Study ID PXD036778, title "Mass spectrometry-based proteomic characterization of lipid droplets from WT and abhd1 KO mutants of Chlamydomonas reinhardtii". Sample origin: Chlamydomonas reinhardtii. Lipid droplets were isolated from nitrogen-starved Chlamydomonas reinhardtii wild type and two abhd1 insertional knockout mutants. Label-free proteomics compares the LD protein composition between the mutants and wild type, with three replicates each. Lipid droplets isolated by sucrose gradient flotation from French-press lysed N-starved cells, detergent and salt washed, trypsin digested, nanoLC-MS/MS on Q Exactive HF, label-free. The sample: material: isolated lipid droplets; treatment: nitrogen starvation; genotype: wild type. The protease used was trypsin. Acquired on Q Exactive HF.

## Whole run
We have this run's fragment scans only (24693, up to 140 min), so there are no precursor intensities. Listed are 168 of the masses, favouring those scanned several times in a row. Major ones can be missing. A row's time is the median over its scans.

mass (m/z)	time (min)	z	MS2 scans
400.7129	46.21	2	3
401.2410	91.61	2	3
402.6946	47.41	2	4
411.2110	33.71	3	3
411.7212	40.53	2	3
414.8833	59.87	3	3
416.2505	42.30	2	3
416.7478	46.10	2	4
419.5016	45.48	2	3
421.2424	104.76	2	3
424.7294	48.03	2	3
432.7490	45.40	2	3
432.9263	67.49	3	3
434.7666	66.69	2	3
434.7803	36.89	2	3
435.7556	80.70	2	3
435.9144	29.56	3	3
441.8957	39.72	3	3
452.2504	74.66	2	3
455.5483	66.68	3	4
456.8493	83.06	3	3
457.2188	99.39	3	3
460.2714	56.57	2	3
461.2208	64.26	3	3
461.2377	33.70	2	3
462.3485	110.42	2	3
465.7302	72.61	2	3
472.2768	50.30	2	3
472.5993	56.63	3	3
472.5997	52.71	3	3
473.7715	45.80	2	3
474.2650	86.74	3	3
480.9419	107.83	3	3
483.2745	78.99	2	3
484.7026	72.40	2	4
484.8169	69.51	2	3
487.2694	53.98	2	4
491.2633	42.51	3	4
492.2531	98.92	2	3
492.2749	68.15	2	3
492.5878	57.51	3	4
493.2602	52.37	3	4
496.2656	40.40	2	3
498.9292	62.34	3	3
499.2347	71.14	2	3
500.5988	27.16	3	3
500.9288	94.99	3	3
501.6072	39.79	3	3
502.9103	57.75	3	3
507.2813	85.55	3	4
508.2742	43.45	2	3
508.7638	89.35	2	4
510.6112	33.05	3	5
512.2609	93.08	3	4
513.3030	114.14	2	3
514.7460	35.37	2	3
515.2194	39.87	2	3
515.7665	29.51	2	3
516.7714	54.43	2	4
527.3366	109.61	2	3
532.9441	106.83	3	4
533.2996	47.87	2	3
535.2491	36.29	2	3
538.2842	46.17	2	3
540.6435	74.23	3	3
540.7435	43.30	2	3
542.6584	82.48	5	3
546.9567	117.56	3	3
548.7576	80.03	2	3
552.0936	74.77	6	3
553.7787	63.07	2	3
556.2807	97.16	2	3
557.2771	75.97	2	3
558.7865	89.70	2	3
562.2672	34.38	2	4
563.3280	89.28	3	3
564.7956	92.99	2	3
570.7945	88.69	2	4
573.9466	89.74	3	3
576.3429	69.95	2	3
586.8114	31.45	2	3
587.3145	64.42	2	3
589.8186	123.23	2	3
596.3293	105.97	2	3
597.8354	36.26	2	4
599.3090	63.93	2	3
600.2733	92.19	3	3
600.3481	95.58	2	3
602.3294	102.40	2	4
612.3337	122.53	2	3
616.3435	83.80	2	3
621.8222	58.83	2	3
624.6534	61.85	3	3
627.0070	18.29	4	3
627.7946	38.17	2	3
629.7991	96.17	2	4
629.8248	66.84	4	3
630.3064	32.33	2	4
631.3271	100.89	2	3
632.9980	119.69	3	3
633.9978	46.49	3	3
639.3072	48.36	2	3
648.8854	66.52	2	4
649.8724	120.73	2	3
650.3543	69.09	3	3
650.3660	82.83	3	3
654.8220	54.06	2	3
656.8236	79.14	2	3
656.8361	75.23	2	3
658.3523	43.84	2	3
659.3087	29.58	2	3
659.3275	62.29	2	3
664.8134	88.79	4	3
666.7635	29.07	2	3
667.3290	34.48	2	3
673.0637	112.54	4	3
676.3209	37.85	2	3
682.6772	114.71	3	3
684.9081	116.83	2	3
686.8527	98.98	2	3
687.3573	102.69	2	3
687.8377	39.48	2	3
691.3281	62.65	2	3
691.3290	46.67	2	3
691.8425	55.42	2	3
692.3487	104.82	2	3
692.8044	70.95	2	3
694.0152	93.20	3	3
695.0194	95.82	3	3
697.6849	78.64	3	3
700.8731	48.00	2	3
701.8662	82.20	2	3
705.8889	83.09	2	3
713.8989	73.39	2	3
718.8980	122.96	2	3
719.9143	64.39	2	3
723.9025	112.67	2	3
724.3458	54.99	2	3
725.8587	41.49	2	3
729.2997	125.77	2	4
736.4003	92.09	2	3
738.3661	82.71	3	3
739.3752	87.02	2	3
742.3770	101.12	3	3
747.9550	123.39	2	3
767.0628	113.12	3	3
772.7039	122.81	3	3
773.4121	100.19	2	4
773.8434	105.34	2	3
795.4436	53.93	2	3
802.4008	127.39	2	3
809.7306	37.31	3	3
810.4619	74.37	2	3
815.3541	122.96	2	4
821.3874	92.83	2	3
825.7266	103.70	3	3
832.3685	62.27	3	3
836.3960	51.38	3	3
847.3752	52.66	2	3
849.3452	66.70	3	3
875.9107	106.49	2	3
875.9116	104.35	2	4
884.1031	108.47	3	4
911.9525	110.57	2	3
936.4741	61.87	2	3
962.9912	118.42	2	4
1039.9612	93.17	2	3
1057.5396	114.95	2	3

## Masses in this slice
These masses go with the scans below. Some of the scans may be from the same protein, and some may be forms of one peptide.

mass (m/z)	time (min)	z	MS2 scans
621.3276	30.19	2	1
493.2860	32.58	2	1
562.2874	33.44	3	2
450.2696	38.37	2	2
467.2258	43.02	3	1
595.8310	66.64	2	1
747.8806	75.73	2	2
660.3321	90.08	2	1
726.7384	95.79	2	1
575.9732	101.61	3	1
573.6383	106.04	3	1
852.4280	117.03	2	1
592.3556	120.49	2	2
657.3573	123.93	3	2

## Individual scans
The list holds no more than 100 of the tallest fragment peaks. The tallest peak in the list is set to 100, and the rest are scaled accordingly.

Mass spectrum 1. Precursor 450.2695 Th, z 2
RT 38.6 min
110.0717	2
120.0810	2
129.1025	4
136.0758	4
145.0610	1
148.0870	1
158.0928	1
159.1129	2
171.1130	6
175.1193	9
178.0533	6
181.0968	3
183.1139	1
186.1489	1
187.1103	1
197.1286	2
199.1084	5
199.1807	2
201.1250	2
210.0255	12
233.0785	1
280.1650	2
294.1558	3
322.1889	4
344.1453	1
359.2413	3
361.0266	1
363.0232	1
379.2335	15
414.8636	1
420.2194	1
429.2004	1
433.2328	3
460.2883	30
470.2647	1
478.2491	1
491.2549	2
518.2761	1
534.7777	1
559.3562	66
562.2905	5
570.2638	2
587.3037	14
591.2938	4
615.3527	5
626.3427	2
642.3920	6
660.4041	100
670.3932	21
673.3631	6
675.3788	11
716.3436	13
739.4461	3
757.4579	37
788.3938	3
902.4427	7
Interpreted peaks: 175.1193 [y1] | 359.2413 [y3] | 460.2883 [y4] | 559.3562 [y5] | 660.4041 [y6] | 757.4579 [y7] | 379.2335 [y7++] | 158.0928 [y1-NH3] | 642.3920 [y6-H2O] | 322.1889 [y6-NH3++] | 739.4461 [y7-H2O] | 171.1130 [internal PT-CO] | 181.0968 [internal PT-H2O] | 183.1139 [internal TV-H2O] | 199.1084 [internal PT] | 201.1250 [internal TV] | 470.2647 [internal PTVTA]
Peptide call: AAPTVTALR
Est. probability: 99%
From: DoxX family protein (CHLRE_03g187250v5, A8IRP5)

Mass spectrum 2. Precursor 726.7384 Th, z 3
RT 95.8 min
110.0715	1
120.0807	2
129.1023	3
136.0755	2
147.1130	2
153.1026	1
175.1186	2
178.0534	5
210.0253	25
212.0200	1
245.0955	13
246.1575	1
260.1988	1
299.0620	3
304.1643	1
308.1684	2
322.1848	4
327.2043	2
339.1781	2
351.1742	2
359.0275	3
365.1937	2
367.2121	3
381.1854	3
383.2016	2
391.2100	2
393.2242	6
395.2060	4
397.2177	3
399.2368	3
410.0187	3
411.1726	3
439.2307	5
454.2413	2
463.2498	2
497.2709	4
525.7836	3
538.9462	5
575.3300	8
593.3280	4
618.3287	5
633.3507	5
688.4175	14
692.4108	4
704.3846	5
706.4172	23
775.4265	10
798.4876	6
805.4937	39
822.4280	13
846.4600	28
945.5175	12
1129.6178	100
Interpreted peaks: 147.1130 [y1] | 463.2498 [y5] | 633.3507 [y7] | 704.3846 [y8] | 775.4265 [y9] | 846.4600 [y10] | 945.5175 [y11] | 1129.6178 [y13] | 322.1848 [b3] | 393.2242 [b4] | 593.3280 [b6] | 706.4172 [b7] | 805.4937 [b8] | 129.1023 [y1-H2O] | 575.3300 [b6-H2O] | 688.4175 [b7-H2O] | 245.0955 [internal PM[Oxidation]] | 308.1684 [internal HAV] | 497.2709 [internal PSVAAA] | 110.0715 [H immonium]
Peptide call: LAHAVTLVPM[Oxidation]PSVAAAGLAASSK
Est. probability: 99%
From: Uncharacterized protein (CHLRE_17g696350v5, A8IQZ0)

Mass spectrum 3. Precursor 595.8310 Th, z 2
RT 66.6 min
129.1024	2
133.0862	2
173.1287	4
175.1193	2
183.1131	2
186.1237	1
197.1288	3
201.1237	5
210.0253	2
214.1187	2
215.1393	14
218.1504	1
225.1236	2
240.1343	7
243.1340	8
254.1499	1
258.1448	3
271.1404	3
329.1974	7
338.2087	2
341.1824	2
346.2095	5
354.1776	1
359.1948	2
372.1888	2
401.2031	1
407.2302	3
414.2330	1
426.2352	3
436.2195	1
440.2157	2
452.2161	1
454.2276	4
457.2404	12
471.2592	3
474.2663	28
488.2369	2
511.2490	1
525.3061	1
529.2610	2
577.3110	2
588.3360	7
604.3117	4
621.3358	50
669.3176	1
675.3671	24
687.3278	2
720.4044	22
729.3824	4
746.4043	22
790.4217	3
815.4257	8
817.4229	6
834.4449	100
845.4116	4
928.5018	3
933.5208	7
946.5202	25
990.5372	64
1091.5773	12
Interpreted peaks: 175.1193 [y1] | 474.2663 [y4] | 621.3358 [y5] | 720.4044 [y6] | 834.4449 [y7] | 933.5208 [y8] | 990.5372 [y9] | 1091.5773 [y10] | 201.1237 [b2] | 258.1448 [b3] | 471.2592 [b5] | 457.2404 [y4-NH3] | 604.3117 [y5-NH3] | 817.4229 [y7-NH3] | 183.1131 [b2-H2O] | 240.1343 [b3-H2O] | 454.2276 [b5-NH3] | 173.1287 [a2] | 186.1237 [internal VN-CO] | 214.1187 [internal VN] | 271.1404 [internal GVN] | 372.1888 [internal TGVN]
Peptide call: VTGVNVFPTTR
Est. probability: 99%
From: Flagellar associated protein (CHLRE_02g081050v5, A0A2K3E0J7)
Apparently also in the isolation window: ELLSASLEQAK, charge 2, m/z 594.83; its peaks: 218.1504 [y2] | 243.1340 [b2] | 346.2095 [y3] | 588.3360 [y5] | 675.3671 [y6] | 746.4043 [y7] | 946.5202 [y9]

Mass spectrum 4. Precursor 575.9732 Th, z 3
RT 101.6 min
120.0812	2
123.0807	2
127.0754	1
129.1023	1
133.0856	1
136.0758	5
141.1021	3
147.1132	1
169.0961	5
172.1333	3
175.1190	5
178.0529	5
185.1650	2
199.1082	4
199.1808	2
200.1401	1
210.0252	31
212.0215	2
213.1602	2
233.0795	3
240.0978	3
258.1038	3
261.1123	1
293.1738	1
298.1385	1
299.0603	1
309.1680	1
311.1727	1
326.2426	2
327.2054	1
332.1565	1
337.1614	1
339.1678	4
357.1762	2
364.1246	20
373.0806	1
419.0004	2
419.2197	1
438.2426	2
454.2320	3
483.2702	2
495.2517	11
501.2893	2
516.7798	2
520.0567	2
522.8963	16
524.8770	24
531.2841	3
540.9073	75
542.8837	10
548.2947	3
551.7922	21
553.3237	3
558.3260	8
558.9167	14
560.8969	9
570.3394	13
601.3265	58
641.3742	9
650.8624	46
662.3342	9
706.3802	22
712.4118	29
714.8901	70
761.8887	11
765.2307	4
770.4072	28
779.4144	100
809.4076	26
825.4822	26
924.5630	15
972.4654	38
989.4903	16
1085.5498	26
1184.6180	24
Interpreted peaks: 175.1190 [y1] | 989.4903 [y7] | 495.2517 [y7++] | 551.7922 [y8++] | 601.3265 [y9++] | 650.8624 [y10++] | 714.8901 [y11++] | 779.4144 [y12++] | 169.0961 [b2] | 298.1385 [b3] | 548.2947 [y4-NH3] | 662.3342 [y5-NH3] | 809.4076 [y6-NH3] | 972.4654 [y7-NH3] | 1085.5498 [y8-NH3] | 1184.6180 [y9-NH3] | 706.3802 [y11-NH3++] | 770.4072 [y12-H2O++] | 141.1021 [a2] | 185.1650 [internal VL-CO] | 213.1602 [internal VL] | 339.1678 [internal EQV-H2O] | 357.1762 [internal EQV] | 454.2320 [internal PEQV] | 120.0812 [F immonium] | 136.0758 [Y immonium]
Peptide call: APEQVVLYFNAYRR
Est. probability: 99%
From: Flagellar associated protein (CHLRE_02g081050v5, A0A2K3E0J7)

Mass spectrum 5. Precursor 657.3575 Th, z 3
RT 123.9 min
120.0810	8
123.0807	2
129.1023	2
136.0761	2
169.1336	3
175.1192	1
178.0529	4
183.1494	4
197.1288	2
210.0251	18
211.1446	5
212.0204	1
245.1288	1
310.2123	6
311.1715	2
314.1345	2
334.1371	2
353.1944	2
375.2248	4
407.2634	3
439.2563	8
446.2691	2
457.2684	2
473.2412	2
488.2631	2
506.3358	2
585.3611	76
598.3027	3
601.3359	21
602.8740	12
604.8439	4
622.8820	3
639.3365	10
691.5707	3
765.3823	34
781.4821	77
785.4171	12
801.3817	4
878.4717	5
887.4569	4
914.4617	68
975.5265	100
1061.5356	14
Interpreted peaks: 375.2248 [y3] | 585.3611 [y5] | 781.4821 [y7] | 601.3359 [b5] | 785.4171 [b7] | 914.4617 [b8] | 1061.5356 [b9] | 129.1023 [y1-H2O] | 446.2691 [y8-H2O++] | 169.1336 [internal PV-CO] | 183.1494 [internal PL-CO] | 197.1288 [internal PV] | 211.1446 [internal PL] | 245.1288 [internal PF] | 310.2123 [internal VPL] | 314.1345 [internal PSE] | 407.2634 [internal PVPL] | 439.2563 [internal PLVE] | 473.2412 [internal PFLD] | 506.3358 [internal PVPLV] | 120.0810 [F immonium]
Peptide call: KPFLDPSEFQPVPLVEK
Est. probability: 90%
From: NADH-cytochrome b5 reductase (CHLRE_03g145547v5, A0A2K3DVA5)

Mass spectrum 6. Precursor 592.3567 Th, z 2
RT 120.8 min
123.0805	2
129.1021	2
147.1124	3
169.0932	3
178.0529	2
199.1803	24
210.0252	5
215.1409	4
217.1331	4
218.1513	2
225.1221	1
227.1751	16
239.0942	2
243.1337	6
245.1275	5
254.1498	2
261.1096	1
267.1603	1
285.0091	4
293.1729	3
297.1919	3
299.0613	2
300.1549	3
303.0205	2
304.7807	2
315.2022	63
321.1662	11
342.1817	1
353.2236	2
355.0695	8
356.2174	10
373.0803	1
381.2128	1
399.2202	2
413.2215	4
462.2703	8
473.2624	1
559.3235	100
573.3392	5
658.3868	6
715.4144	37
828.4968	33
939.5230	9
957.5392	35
Interpreted peaks: 147.1124 [y1] | 218.1513 [y2] | 315.2022 [y3] | 462.2703 [y4] | 559.3235 [y5] | 658.3868 [y6] | 715.4144 [y7] | 828.4968 [y8] | 957.5392 [y9] | 227.1751 [b2] | 356.2174 [b3] | 129.1021 [y1-H2O] | 297.1919 [y3-H2O] | 939.5230 [y9-H2O] | 199.1803 [a2] | 215.1409 [internal LE-CO] | 217.1331 [internal PF-CO] | 225.1221 [internal LE-H2O] | 243.1337 [internal LE] | 245.1275 [internal PF] | 254.1498 [internal GVP] | 300.1549 [internal ELG] | 342.1817 [internal PFP] | 399.2202 [internal ELGV]
Peptide call: LLELGVPFPAK
Est. probability: 99%
From: Cytochrome c peroxidase, mitochondrial (CHLRE_09g401886v5, A0A2K3DF40)

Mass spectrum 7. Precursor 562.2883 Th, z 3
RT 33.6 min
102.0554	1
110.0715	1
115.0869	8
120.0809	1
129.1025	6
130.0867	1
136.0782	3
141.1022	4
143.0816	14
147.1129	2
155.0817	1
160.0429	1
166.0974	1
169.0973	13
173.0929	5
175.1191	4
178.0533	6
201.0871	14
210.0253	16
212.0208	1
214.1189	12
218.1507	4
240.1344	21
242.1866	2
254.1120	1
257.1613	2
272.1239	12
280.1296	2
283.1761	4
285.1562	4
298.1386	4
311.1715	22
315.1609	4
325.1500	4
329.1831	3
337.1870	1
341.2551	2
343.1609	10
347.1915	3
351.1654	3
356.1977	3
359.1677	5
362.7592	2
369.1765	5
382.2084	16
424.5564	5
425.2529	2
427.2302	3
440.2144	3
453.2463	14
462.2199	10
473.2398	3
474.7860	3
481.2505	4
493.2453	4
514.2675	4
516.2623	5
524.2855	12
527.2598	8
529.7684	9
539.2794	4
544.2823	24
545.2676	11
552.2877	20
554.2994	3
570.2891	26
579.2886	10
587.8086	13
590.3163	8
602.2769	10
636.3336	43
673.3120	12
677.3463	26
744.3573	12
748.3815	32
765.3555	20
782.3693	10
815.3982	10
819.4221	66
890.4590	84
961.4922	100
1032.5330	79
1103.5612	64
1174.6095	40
Interpreted peaks: 147.1129 [y1] | 218.1507 [y2] | 347.1915 [y3] | 462.2199 [y4] | 590.3163 [y5] | 677.3463 [y6] | 748.3815 [y7] | 819.4221 [y8] | 890.4590 [y9] | 961.4922 [y10] | 481.2505 [y10++] | 1032.5330 [y11] | 1103.5612 [y12] | 552.2877 [y12++] | 1174.6095 [y13] | 587.8086 [y13++] | 636.3336 [y14++] | 143.0816 [b2] | 214.1189 [b3] | 343.1609 [b4] | 129.1025 [y1-H2O] | 130.0867 [y1-NH3] | 329.1831 [y3-H2O] | 579.2886 [y13-NH3++] | 325.1500 [b4-H2O] | 493.2453 [b6-H2O] | 115.0869 [a2] | 141.1022 [internal AP-CO] | 169.0973 [internal AP] | 173.0929 [internal AE-CO] | 201.0871 [internal AE] | 240.1344 [internal APA] | 254.1120 [internal AAE-H2O] | 272.1239 [internal AAE] | 280.1296 [internal EAP-H2O] | 285.1562 [internal AAAA] | 298.1386 [internal EAP] | 311.1715 [internal APAA] | 369.1765 [internal AEAP] | 382.2084 [internal PAAAA] | 453.2463 [internal PAAAAA] | 102.0554 [E immonium]
Peptide call: AAAEAPAAAAAAASKDEAK
Est. probability: 99%
From: Cytochrome c peroxidase, mitochondrial (CHLRE_09g401886v5, A0A2K3DF40)

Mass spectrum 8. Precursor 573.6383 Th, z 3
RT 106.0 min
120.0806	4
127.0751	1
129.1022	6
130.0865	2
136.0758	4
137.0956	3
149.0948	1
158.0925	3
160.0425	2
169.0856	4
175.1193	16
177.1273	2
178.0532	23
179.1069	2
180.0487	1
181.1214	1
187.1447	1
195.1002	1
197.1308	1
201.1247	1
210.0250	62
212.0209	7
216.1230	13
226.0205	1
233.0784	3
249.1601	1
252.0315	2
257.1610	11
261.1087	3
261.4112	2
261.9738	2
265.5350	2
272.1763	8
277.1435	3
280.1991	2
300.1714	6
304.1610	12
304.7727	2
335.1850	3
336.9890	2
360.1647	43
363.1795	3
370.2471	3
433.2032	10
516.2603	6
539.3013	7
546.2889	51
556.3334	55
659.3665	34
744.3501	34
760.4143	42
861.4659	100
Interpreted peaks: 175.1193 [y1] | 304.1610 [y2] | 433.2032 [y3] | 546.2889 [y4] | 659.3665 [y5] | 760.4143 [y6] | 861.4659 [y7] | 257.1610 [b3] | 744.3501 [b8] | 158.0925 [y1-NH3] | 120.0806 [b3-H2O++]
Peptide call: GKADTN[Deamidated]GVITTLLEER selected as M+1
Est. probability: 90%
From: Uncharacterized protein (CHLRE_10g424450v5, A8ICB0)

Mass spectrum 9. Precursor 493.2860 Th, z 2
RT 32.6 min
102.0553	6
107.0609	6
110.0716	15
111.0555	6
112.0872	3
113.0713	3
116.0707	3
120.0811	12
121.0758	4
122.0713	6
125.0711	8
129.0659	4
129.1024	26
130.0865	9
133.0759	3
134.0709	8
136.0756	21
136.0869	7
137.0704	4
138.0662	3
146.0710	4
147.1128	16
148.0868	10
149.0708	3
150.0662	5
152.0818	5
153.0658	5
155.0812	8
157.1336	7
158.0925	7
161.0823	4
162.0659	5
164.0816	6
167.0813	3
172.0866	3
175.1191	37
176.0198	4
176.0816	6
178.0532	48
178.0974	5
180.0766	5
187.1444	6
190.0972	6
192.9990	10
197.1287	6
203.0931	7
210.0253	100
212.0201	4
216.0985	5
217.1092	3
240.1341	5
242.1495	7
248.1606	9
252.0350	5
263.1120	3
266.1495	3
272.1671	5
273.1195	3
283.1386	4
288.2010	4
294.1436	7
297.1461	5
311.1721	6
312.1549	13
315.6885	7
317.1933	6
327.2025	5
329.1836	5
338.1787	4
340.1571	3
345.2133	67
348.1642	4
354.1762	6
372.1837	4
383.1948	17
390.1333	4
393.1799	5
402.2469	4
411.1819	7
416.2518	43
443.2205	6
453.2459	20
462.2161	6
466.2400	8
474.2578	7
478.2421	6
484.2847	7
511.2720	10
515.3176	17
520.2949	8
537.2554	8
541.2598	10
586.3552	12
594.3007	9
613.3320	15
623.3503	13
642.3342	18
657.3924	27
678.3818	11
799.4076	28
Interpreted peaks: 147.1128 [y1] | 248.1606 [y2] | 345.2133 [y3] | 416.2518 [y4] | 515.3176 [y5] | 586.3552 [y6] | 657.3924 [y7] | 216.0985 [b2] | 329.1836 [b3] | 129.1024 [y1-H2O] | 130.0865 [y1-NH3] | 327.2025 [y3-H2O] | 311.1721 [b3-H2O] | 312.1549 [b3-NH3] | 383.1948 [b4-NH3] | 453.2459 [b5-H2O] | 623.3503 [b7-H2O] | 484.2847 [p-H2O++] | 242.1495 [internal AAV]
Peptide call: QSLAAVAPTK
Est. probability: 99%
From: Uncharacterized protein (CHLRE_17g696350v5, A8IQZ0)

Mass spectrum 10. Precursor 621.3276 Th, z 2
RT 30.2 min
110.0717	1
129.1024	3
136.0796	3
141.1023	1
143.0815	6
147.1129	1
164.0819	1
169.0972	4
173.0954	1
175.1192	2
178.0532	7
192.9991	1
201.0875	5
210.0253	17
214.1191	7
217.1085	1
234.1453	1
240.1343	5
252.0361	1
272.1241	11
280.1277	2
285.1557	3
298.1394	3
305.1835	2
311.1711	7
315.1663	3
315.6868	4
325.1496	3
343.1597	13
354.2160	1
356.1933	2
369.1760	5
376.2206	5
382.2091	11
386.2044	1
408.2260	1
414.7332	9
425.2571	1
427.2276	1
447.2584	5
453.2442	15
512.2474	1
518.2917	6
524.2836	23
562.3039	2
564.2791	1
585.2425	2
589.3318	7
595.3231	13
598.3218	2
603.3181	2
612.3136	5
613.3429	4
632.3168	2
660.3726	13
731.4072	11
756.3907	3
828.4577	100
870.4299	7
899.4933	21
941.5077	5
Compared with scan 7, the neutral mass is about 443.20 Da lighter. Recurring here: that scan's b2, b3, b4 and y1. Moved by the same mass: that scan's y6 to 234.1453 (y2 here), y7 to 305.1835 (y3 here), y8 to 376.2206 (y4 here), y9 to 447.2584 (y5 here), y10 to 518.2917 (y6 here).
Interpreted peaks: 147.1129 [y1] | 234.1453 [y2] | 305.1835 [y3] | 376.2206 [y4] | 447.2584 [y5] | 518.2917 [y6] | 589.3318 [y7] | 660.3726 [y8] | 731.4072 [y9] | 828.4577 [y10] | 414.7332 [y10++] | 899.4933 [y11] | 143.0815 [b2] | 214.1191 [b3] | 343.1597 [b4] | 129.1024 [y1-H2O] | 325.1496 [b4-H2O] | 564.2791 [b7-H2O] | 315.1663 [a4] | 141.1023 [internal AP-CO] | 169.0972 [internal AP] | 201.0875 [internal AE] | 240.1343 [internal APA] | 272.1241 [internal AAE] | 280.1277 [internal EAP-H2O] | 285.1557 [internal AAAA] | 298.1394 [internal EAP] | 311.1711 [internal APAA] | 369.1760 [internal AEAP] | 382.2091 [internal PAAAA] | 453.2442 [internal PAAAAA]
Peptide call: AAAEAPAAAAAAASK
Est. probability: 99%
From: Cytochrome c peroxidase, mitochondrial (CHLRE_09g401886v5, A0A2K3DF40)

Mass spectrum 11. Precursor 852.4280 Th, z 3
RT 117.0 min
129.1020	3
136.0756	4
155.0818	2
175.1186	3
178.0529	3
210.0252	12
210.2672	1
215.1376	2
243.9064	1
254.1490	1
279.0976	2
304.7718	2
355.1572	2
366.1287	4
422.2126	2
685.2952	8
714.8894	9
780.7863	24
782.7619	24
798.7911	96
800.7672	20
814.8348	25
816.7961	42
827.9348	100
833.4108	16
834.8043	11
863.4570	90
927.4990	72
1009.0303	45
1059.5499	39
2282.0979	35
Interpreted peaks: 175.1186 [y1] | 714.8894 [y11++] | 827.9348 [y13++] | 863.4570 [y14++] | 927.4990 [y15++] | 1009.0303 [y16++] | 1059.5499 [y17++] | 279.0976 [b2] | 366.1287 [b3] | 355.1572 [internal PEQ] | 136.0756 [Y immonium]
Peptide call: YDSATYKAPEQVVLYFNAYRR selected as M+1
Est. probability: 90%
From: Flagellar associated protein (CHLRE_02g081050v5, A0A2K3E0J7)

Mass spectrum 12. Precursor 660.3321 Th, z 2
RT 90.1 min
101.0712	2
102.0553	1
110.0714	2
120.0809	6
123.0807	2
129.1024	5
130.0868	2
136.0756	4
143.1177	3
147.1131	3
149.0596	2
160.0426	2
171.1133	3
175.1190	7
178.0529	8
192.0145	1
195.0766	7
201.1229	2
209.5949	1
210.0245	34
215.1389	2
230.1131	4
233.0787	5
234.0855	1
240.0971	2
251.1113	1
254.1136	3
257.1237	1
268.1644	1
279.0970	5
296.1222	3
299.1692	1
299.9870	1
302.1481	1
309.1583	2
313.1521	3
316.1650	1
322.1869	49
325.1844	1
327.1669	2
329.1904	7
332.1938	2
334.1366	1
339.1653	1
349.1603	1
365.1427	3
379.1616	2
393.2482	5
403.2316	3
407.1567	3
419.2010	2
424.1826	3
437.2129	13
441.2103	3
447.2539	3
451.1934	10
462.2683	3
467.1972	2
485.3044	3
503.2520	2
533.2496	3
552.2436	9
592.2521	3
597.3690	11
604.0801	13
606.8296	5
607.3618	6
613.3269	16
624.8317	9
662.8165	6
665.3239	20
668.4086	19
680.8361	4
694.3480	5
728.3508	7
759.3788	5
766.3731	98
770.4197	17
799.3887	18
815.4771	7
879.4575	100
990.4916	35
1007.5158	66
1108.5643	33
Interpreted peaks: 175.1190 [y1] | 322.1869 [y2] | 437.2129 [y3] | 552.2436 [y4] | 665.3239 [y5] | 766.3731 [y6] | 879.4575 [y7] | 1007.5158 [y8] | 1108.5643 [y9] | 313.1521 [b3] | 441.2103 [b4] | 419.2010 [y3-H2O] | 990.4916 [y8-NH3] | 195.0766 [b2-NH3] | 296.1222 [b3-NH3] | 424.1826 [b4-NH3] | 215.1389 [internal IT] | 230.1131 [internal TQ] | 309.1583 [internal PTQ-H2O] | 327.1669 [internal PTQ] | 101.0712 [Q immonium] | 120.0809 [F immonium]
Peptide call: NPTQITLDDFR
Est. probability: 99%
From: Flagellar associated protein (CHLRE_02g081050v5, A0A2K3E0J7)

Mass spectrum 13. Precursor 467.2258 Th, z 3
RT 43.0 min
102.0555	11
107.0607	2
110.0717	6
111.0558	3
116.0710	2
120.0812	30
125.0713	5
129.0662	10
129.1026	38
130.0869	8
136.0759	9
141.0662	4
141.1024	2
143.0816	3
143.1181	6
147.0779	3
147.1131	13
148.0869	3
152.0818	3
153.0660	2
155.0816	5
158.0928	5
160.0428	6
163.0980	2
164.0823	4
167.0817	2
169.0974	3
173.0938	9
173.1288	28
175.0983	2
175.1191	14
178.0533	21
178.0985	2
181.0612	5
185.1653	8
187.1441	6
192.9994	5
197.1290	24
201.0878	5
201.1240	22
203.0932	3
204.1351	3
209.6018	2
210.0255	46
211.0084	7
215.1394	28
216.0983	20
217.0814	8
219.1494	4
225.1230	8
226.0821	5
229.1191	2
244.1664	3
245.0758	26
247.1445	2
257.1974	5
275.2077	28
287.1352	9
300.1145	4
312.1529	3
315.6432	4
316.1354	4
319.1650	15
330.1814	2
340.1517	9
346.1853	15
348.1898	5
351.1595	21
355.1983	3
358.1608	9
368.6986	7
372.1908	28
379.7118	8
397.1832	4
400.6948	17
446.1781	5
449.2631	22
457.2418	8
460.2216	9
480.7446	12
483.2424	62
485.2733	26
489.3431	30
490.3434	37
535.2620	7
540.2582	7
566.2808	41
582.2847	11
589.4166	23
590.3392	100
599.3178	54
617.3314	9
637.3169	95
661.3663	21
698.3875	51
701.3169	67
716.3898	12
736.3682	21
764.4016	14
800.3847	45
Interpreted peaks: 175.1191 [y1] | 346.1853 [y3] | 483.2424 [y4] | 315.6432 [y5++] | 701.3169 [y6] | 351.1595 [y6++] | 800.3847 [y7] | 400.6948 [y7++] | 457.2418 [y8++] | 358.1608 [b3] | 158.0928 [y1-NH3] | 566.2808 [y5-CH4SO] | 637.3169 [y6-CH4SO] | 319.1650 [y6-CH4SO++] | 368.6986 [y7-CH4SO++] | 225.1230 [b2-H2O] | 340.1517 [b3-H2O] | 582.2847 [b5-H2O] | 102.0555 [a1] | 215.1394 [a2] | 110.0717 [H immonium]
Peptide call: ELDELVAM[Oxidation]HGNR
Est. probability: 99%
From: NADH-cytochrome b5 reductase (CHLRE_03g145547v5, A0A2K3DVA5)

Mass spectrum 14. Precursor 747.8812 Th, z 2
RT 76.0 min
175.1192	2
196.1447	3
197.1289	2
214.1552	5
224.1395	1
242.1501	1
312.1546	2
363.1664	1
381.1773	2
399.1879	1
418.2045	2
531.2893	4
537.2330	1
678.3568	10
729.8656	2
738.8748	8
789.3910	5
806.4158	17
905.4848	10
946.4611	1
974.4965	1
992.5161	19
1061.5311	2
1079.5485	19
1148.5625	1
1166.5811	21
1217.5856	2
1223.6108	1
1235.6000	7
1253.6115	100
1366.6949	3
Interpreted peaks: 175.1192 [y1] | 418.2045 [y3] | 531.2893 [y4] | 678.3568 [y5] | 806.4158 [y6] | 905.4848 [y7] | 992.5161 [y8] | 1079.5485 [y9] | 1166.5811 [y10] | 1253.6115 [y11] | 1366.6949 [y12] | 242.1501 [b2] | 789.3910 [y6-NH3] | 974.4965 [y8-H2O] | 1061.5311 [y9-H2O] | 1148.5625 [y10-H2O] | 1235.6000 [y11-H2O] | 224.1395 [b2-H2O] | 312.1546 [b3-NH3] | 399.1879 [b4-NH3] | 946.4611 [b9-H2O] | 214.1552 [a2] | 738.8748 [p-H2O++]
Peptide call: QISSSSVQFLQDR
Est. probability: 99%
From: Flagellar associated protein (CHLRE_02g081050v5, A0A2K3E0J7)

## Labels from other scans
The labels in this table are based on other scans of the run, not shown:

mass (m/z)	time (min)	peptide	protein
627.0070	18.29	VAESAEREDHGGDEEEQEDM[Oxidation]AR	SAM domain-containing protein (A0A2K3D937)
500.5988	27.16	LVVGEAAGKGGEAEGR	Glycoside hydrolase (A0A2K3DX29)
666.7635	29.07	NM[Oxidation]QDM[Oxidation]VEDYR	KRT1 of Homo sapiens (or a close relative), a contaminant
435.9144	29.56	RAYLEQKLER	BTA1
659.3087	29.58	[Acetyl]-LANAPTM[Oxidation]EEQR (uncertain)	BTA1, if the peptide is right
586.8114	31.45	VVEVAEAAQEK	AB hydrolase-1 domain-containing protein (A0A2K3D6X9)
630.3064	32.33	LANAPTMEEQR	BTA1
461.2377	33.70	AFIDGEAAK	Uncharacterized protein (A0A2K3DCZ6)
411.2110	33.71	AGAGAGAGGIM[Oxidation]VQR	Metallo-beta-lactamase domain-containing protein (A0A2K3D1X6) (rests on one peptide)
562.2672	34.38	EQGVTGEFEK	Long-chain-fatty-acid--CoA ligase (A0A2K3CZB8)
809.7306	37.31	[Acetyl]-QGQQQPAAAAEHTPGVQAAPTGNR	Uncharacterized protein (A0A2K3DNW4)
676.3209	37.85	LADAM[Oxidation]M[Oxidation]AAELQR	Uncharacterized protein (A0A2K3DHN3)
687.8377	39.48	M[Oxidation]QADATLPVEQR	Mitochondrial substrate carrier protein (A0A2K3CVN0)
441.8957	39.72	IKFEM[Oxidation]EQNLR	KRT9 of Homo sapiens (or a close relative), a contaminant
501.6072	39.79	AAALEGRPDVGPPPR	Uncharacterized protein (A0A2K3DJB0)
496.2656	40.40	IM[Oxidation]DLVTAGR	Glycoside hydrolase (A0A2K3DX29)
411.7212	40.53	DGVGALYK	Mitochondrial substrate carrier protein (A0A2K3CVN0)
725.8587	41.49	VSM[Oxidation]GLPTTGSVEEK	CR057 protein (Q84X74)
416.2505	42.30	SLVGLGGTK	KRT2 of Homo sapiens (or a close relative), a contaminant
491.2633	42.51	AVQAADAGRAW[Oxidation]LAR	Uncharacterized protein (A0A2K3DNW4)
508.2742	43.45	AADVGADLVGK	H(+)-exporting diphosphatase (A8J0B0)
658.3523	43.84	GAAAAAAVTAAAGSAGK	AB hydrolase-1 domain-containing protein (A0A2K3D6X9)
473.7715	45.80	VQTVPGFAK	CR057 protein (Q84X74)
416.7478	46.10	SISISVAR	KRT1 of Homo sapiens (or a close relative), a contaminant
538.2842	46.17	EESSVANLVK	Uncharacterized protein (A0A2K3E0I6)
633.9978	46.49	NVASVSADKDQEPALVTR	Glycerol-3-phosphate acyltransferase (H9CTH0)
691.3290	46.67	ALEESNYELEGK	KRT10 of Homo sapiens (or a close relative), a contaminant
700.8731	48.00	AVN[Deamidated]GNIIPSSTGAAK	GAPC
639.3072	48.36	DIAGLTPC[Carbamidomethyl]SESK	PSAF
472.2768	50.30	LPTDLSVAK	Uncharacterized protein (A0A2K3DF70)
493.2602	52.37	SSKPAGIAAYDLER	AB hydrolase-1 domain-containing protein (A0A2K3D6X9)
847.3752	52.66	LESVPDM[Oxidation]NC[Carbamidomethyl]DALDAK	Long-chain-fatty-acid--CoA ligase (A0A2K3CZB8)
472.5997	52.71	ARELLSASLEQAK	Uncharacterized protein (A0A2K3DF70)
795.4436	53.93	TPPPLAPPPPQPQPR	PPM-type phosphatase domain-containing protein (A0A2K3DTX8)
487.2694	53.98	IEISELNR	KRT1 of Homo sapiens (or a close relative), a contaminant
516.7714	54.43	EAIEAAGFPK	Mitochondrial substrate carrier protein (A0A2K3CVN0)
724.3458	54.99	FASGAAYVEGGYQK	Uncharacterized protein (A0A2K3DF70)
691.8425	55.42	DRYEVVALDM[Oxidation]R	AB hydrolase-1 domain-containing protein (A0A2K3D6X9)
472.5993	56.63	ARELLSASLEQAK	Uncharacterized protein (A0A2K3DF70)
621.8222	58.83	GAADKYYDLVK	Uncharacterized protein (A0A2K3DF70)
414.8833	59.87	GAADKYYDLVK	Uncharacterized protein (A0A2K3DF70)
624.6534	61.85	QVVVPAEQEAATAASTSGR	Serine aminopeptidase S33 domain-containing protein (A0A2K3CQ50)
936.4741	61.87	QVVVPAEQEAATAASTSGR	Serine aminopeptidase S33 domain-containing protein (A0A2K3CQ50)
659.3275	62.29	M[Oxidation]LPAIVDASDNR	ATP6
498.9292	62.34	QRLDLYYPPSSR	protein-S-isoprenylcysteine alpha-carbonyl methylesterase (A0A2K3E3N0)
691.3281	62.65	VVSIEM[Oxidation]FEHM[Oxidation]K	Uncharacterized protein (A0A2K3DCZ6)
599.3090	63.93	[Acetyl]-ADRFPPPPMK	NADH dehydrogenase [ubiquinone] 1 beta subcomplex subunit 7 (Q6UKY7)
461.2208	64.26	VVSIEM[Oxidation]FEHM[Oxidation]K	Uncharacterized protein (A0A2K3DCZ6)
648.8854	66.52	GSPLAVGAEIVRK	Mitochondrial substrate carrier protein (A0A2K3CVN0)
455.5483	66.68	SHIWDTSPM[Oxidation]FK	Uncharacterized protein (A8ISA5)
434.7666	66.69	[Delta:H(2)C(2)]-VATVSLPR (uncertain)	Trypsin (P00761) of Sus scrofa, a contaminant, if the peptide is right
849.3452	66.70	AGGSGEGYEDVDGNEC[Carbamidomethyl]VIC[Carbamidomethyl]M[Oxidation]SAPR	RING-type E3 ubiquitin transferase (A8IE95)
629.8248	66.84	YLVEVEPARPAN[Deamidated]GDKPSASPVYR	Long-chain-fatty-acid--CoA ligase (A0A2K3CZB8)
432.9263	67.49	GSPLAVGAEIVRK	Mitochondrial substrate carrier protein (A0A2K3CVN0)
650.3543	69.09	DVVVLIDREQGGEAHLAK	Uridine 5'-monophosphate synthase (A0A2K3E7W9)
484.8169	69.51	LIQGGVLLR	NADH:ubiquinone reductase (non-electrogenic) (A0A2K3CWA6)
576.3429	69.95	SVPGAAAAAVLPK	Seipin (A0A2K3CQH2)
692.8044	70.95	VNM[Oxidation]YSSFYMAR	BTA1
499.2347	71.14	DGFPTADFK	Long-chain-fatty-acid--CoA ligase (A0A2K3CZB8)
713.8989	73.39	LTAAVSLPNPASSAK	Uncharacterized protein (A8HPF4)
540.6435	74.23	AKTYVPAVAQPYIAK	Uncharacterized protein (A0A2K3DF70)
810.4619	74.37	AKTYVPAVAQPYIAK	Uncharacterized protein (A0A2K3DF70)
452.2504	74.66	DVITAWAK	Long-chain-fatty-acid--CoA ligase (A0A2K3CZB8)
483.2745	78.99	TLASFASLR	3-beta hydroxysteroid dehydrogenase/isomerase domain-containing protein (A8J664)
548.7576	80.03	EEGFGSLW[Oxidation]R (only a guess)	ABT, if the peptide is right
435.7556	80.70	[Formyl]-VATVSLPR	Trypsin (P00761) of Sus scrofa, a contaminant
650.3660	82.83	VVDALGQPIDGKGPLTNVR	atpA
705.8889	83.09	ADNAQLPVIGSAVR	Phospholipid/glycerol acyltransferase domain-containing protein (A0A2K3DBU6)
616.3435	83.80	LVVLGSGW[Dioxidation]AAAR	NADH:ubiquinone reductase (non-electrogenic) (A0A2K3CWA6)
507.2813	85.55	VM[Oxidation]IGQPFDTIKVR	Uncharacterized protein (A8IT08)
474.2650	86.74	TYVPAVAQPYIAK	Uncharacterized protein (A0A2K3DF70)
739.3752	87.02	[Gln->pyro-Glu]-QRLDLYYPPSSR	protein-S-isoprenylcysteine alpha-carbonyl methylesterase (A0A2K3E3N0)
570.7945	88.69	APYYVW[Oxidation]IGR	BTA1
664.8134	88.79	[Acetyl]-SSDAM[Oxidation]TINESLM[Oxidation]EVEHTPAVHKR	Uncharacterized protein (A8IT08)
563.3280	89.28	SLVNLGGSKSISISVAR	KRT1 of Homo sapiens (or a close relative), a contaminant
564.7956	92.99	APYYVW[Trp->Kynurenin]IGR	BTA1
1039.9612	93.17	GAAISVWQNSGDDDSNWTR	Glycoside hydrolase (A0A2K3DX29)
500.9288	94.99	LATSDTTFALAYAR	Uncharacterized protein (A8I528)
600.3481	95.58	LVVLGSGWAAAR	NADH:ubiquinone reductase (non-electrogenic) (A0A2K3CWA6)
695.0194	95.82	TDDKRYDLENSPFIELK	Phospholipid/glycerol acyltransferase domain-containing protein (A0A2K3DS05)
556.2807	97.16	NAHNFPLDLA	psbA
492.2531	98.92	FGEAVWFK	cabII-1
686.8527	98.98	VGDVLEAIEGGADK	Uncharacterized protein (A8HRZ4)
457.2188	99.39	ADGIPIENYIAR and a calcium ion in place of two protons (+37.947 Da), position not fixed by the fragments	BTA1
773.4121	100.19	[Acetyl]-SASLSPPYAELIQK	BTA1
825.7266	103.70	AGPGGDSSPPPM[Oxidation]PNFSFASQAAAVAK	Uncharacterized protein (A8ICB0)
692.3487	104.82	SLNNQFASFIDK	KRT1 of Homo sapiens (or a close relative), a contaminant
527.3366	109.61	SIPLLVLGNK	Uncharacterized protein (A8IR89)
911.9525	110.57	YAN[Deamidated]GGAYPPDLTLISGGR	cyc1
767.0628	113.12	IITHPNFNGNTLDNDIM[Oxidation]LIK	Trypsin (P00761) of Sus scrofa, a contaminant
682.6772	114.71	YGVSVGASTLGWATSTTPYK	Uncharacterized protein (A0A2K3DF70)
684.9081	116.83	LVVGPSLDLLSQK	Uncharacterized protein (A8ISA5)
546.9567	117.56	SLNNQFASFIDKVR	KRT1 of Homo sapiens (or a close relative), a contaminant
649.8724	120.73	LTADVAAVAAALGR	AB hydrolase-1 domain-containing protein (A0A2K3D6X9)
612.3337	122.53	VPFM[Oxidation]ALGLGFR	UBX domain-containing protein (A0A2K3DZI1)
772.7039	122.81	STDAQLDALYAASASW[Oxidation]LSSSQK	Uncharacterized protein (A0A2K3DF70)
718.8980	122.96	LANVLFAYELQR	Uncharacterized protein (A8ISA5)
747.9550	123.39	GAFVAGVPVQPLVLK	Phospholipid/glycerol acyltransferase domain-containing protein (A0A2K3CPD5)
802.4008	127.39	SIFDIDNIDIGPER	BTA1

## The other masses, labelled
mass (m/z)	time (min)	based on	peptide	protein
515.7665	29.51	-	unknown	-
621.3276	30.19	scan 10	AAAEAPAAAAAAASK	Cytochrome c peroxidase, mitochondrial (A0A2K3DF40)
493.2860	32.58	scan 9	QSLAAVAPTK	Uncharacterized protein (A8IQZ0)
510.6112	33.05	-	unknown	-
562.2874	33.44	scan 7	AAAEAPAAAAAAASKDEAK	Cytochrome c peroxidase, mitochondrial (A0A2K3DF40)
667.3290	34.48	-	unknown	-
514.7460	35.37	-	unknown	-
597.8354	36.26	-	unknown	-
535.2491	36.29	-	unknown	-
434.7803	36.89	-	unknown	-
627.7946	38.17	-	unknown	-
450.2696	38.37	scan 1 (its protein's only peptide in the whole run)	AAPTVTALR	DoxX family protein (A8IRP5) (rests on one peptide)
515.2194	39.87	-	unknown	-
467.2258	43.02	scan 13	ELDELVAM[Oxidation]HGNR	NADH-cytochrome b5 reductase (A0A2K3DVA5)
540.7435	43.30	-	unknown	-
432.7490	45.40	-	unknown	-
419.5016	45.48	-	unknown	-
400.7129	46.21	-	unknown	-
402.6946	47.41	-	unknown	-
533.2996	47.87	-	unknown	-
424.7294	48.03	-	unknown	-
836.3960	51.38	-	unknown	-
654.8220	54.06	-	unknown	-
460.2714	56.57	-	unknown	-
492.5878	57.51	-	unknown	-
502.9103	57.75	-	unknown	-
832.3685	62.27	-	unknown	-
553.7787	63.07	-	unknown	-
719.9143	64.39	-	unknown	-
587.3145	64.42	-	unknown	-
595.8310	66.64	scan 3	VTGVNVFPTTR	Flagellar associated protein (A0A2K3E0J7)
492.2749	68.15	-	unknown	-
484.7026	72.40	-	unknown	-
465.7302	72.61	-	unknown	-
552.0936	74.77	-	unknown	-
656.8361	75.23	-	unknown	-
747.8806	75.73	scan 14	QISSSSVQFLQDR	Flagellar associated protein (A0A2K3E0J7)
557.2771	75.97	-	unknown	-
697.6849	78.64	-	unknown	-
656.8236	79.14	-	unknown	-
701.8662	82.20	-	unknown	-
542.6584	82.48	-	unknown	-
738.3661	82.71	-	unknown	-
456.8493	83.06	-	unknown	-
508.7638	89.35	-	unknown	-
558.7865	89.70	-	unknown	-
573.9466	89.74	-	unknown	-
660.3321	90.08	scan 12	NPTQITLDDFR	Flagellar associated protein (A0A2K3E0J7)
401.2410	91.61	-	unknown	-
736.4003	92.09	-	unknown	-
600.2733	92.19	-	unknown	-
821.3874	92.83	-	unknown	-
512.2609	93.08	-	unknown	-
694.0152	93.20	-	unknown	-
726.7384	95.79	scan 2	LAHAVTLVPM[Oxidation]PSVAAAGLAASSK	Uncharacterized protein (A8IQZ0)
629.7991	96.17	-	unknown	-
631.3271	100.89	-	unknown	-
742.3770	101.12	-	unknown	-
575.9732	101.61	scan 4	APEQVVLYFNAYRR	Flagellar associated protein (A0A2K3E0J7)
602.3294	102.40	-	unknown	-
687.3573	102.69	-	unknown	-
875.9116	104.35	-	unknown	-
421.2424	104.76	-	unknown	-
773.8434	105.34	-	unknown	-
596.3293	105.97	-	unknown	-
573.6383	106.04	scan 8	GKADTN[Deamidated]GVITTLLEER selected as M+1	Uncharacterized protein (A8ICB0)
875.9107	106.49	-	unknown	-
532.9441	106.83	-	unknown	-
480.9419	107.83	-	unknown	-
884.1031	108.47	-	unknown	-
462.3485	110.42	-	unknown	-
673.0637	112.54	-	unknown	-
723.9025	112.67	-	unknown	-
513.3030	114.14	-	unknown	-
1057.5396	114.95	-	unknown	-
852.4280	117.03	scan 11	YDSATYKAPEQVVLYFNAYRR selected as M+1	Flagellar associated protein (A0A2K3E0J7)
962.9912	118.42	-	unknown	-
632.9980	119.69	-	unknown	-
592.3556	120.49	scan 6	LLELGVPFPAK	Cytochrome c peroxidase, mitochondrial (A0A2K3DF40)
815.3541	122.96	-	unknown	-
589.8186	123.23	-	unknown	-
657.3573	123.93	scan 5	KPFLDPSEFQPVPLVEK	NADH-cytochrome b5 reductase (A0A2K3DVA5)
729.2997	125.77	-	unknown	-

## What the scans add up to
- Scans 2 and 9: 2 peptides of Uncharacterized protein (CHLRE_17g696350v5, A8IQZ0). These scans cover residues 251-273 and 308-317 of its 348 residues.
- Scans 3, 4, 11, 12 and 14: 5 peptides of Flagellar associated protein (CHLRE_02g081050v5, A0A2K3E0J7). These scans cover residues 37-60, 262-282 and 347-357 of its 529 residues.
- Scans 5 and 13: 2 peptides of NADH-cytochrome b5 reductase (CHLRE_03g145547v5, A0A2K3DVA5). These scans cover residues 44-60 and 207-218 of its 288 residues.
- Scans 6, 7 and 10: 3 peptides of Cytochrome c peroxidase, mitochondrial (CHLRE_09g401886v5, A0A2K3DF40). These scans cover residues 40-58 and 360-370 of its 372 residues.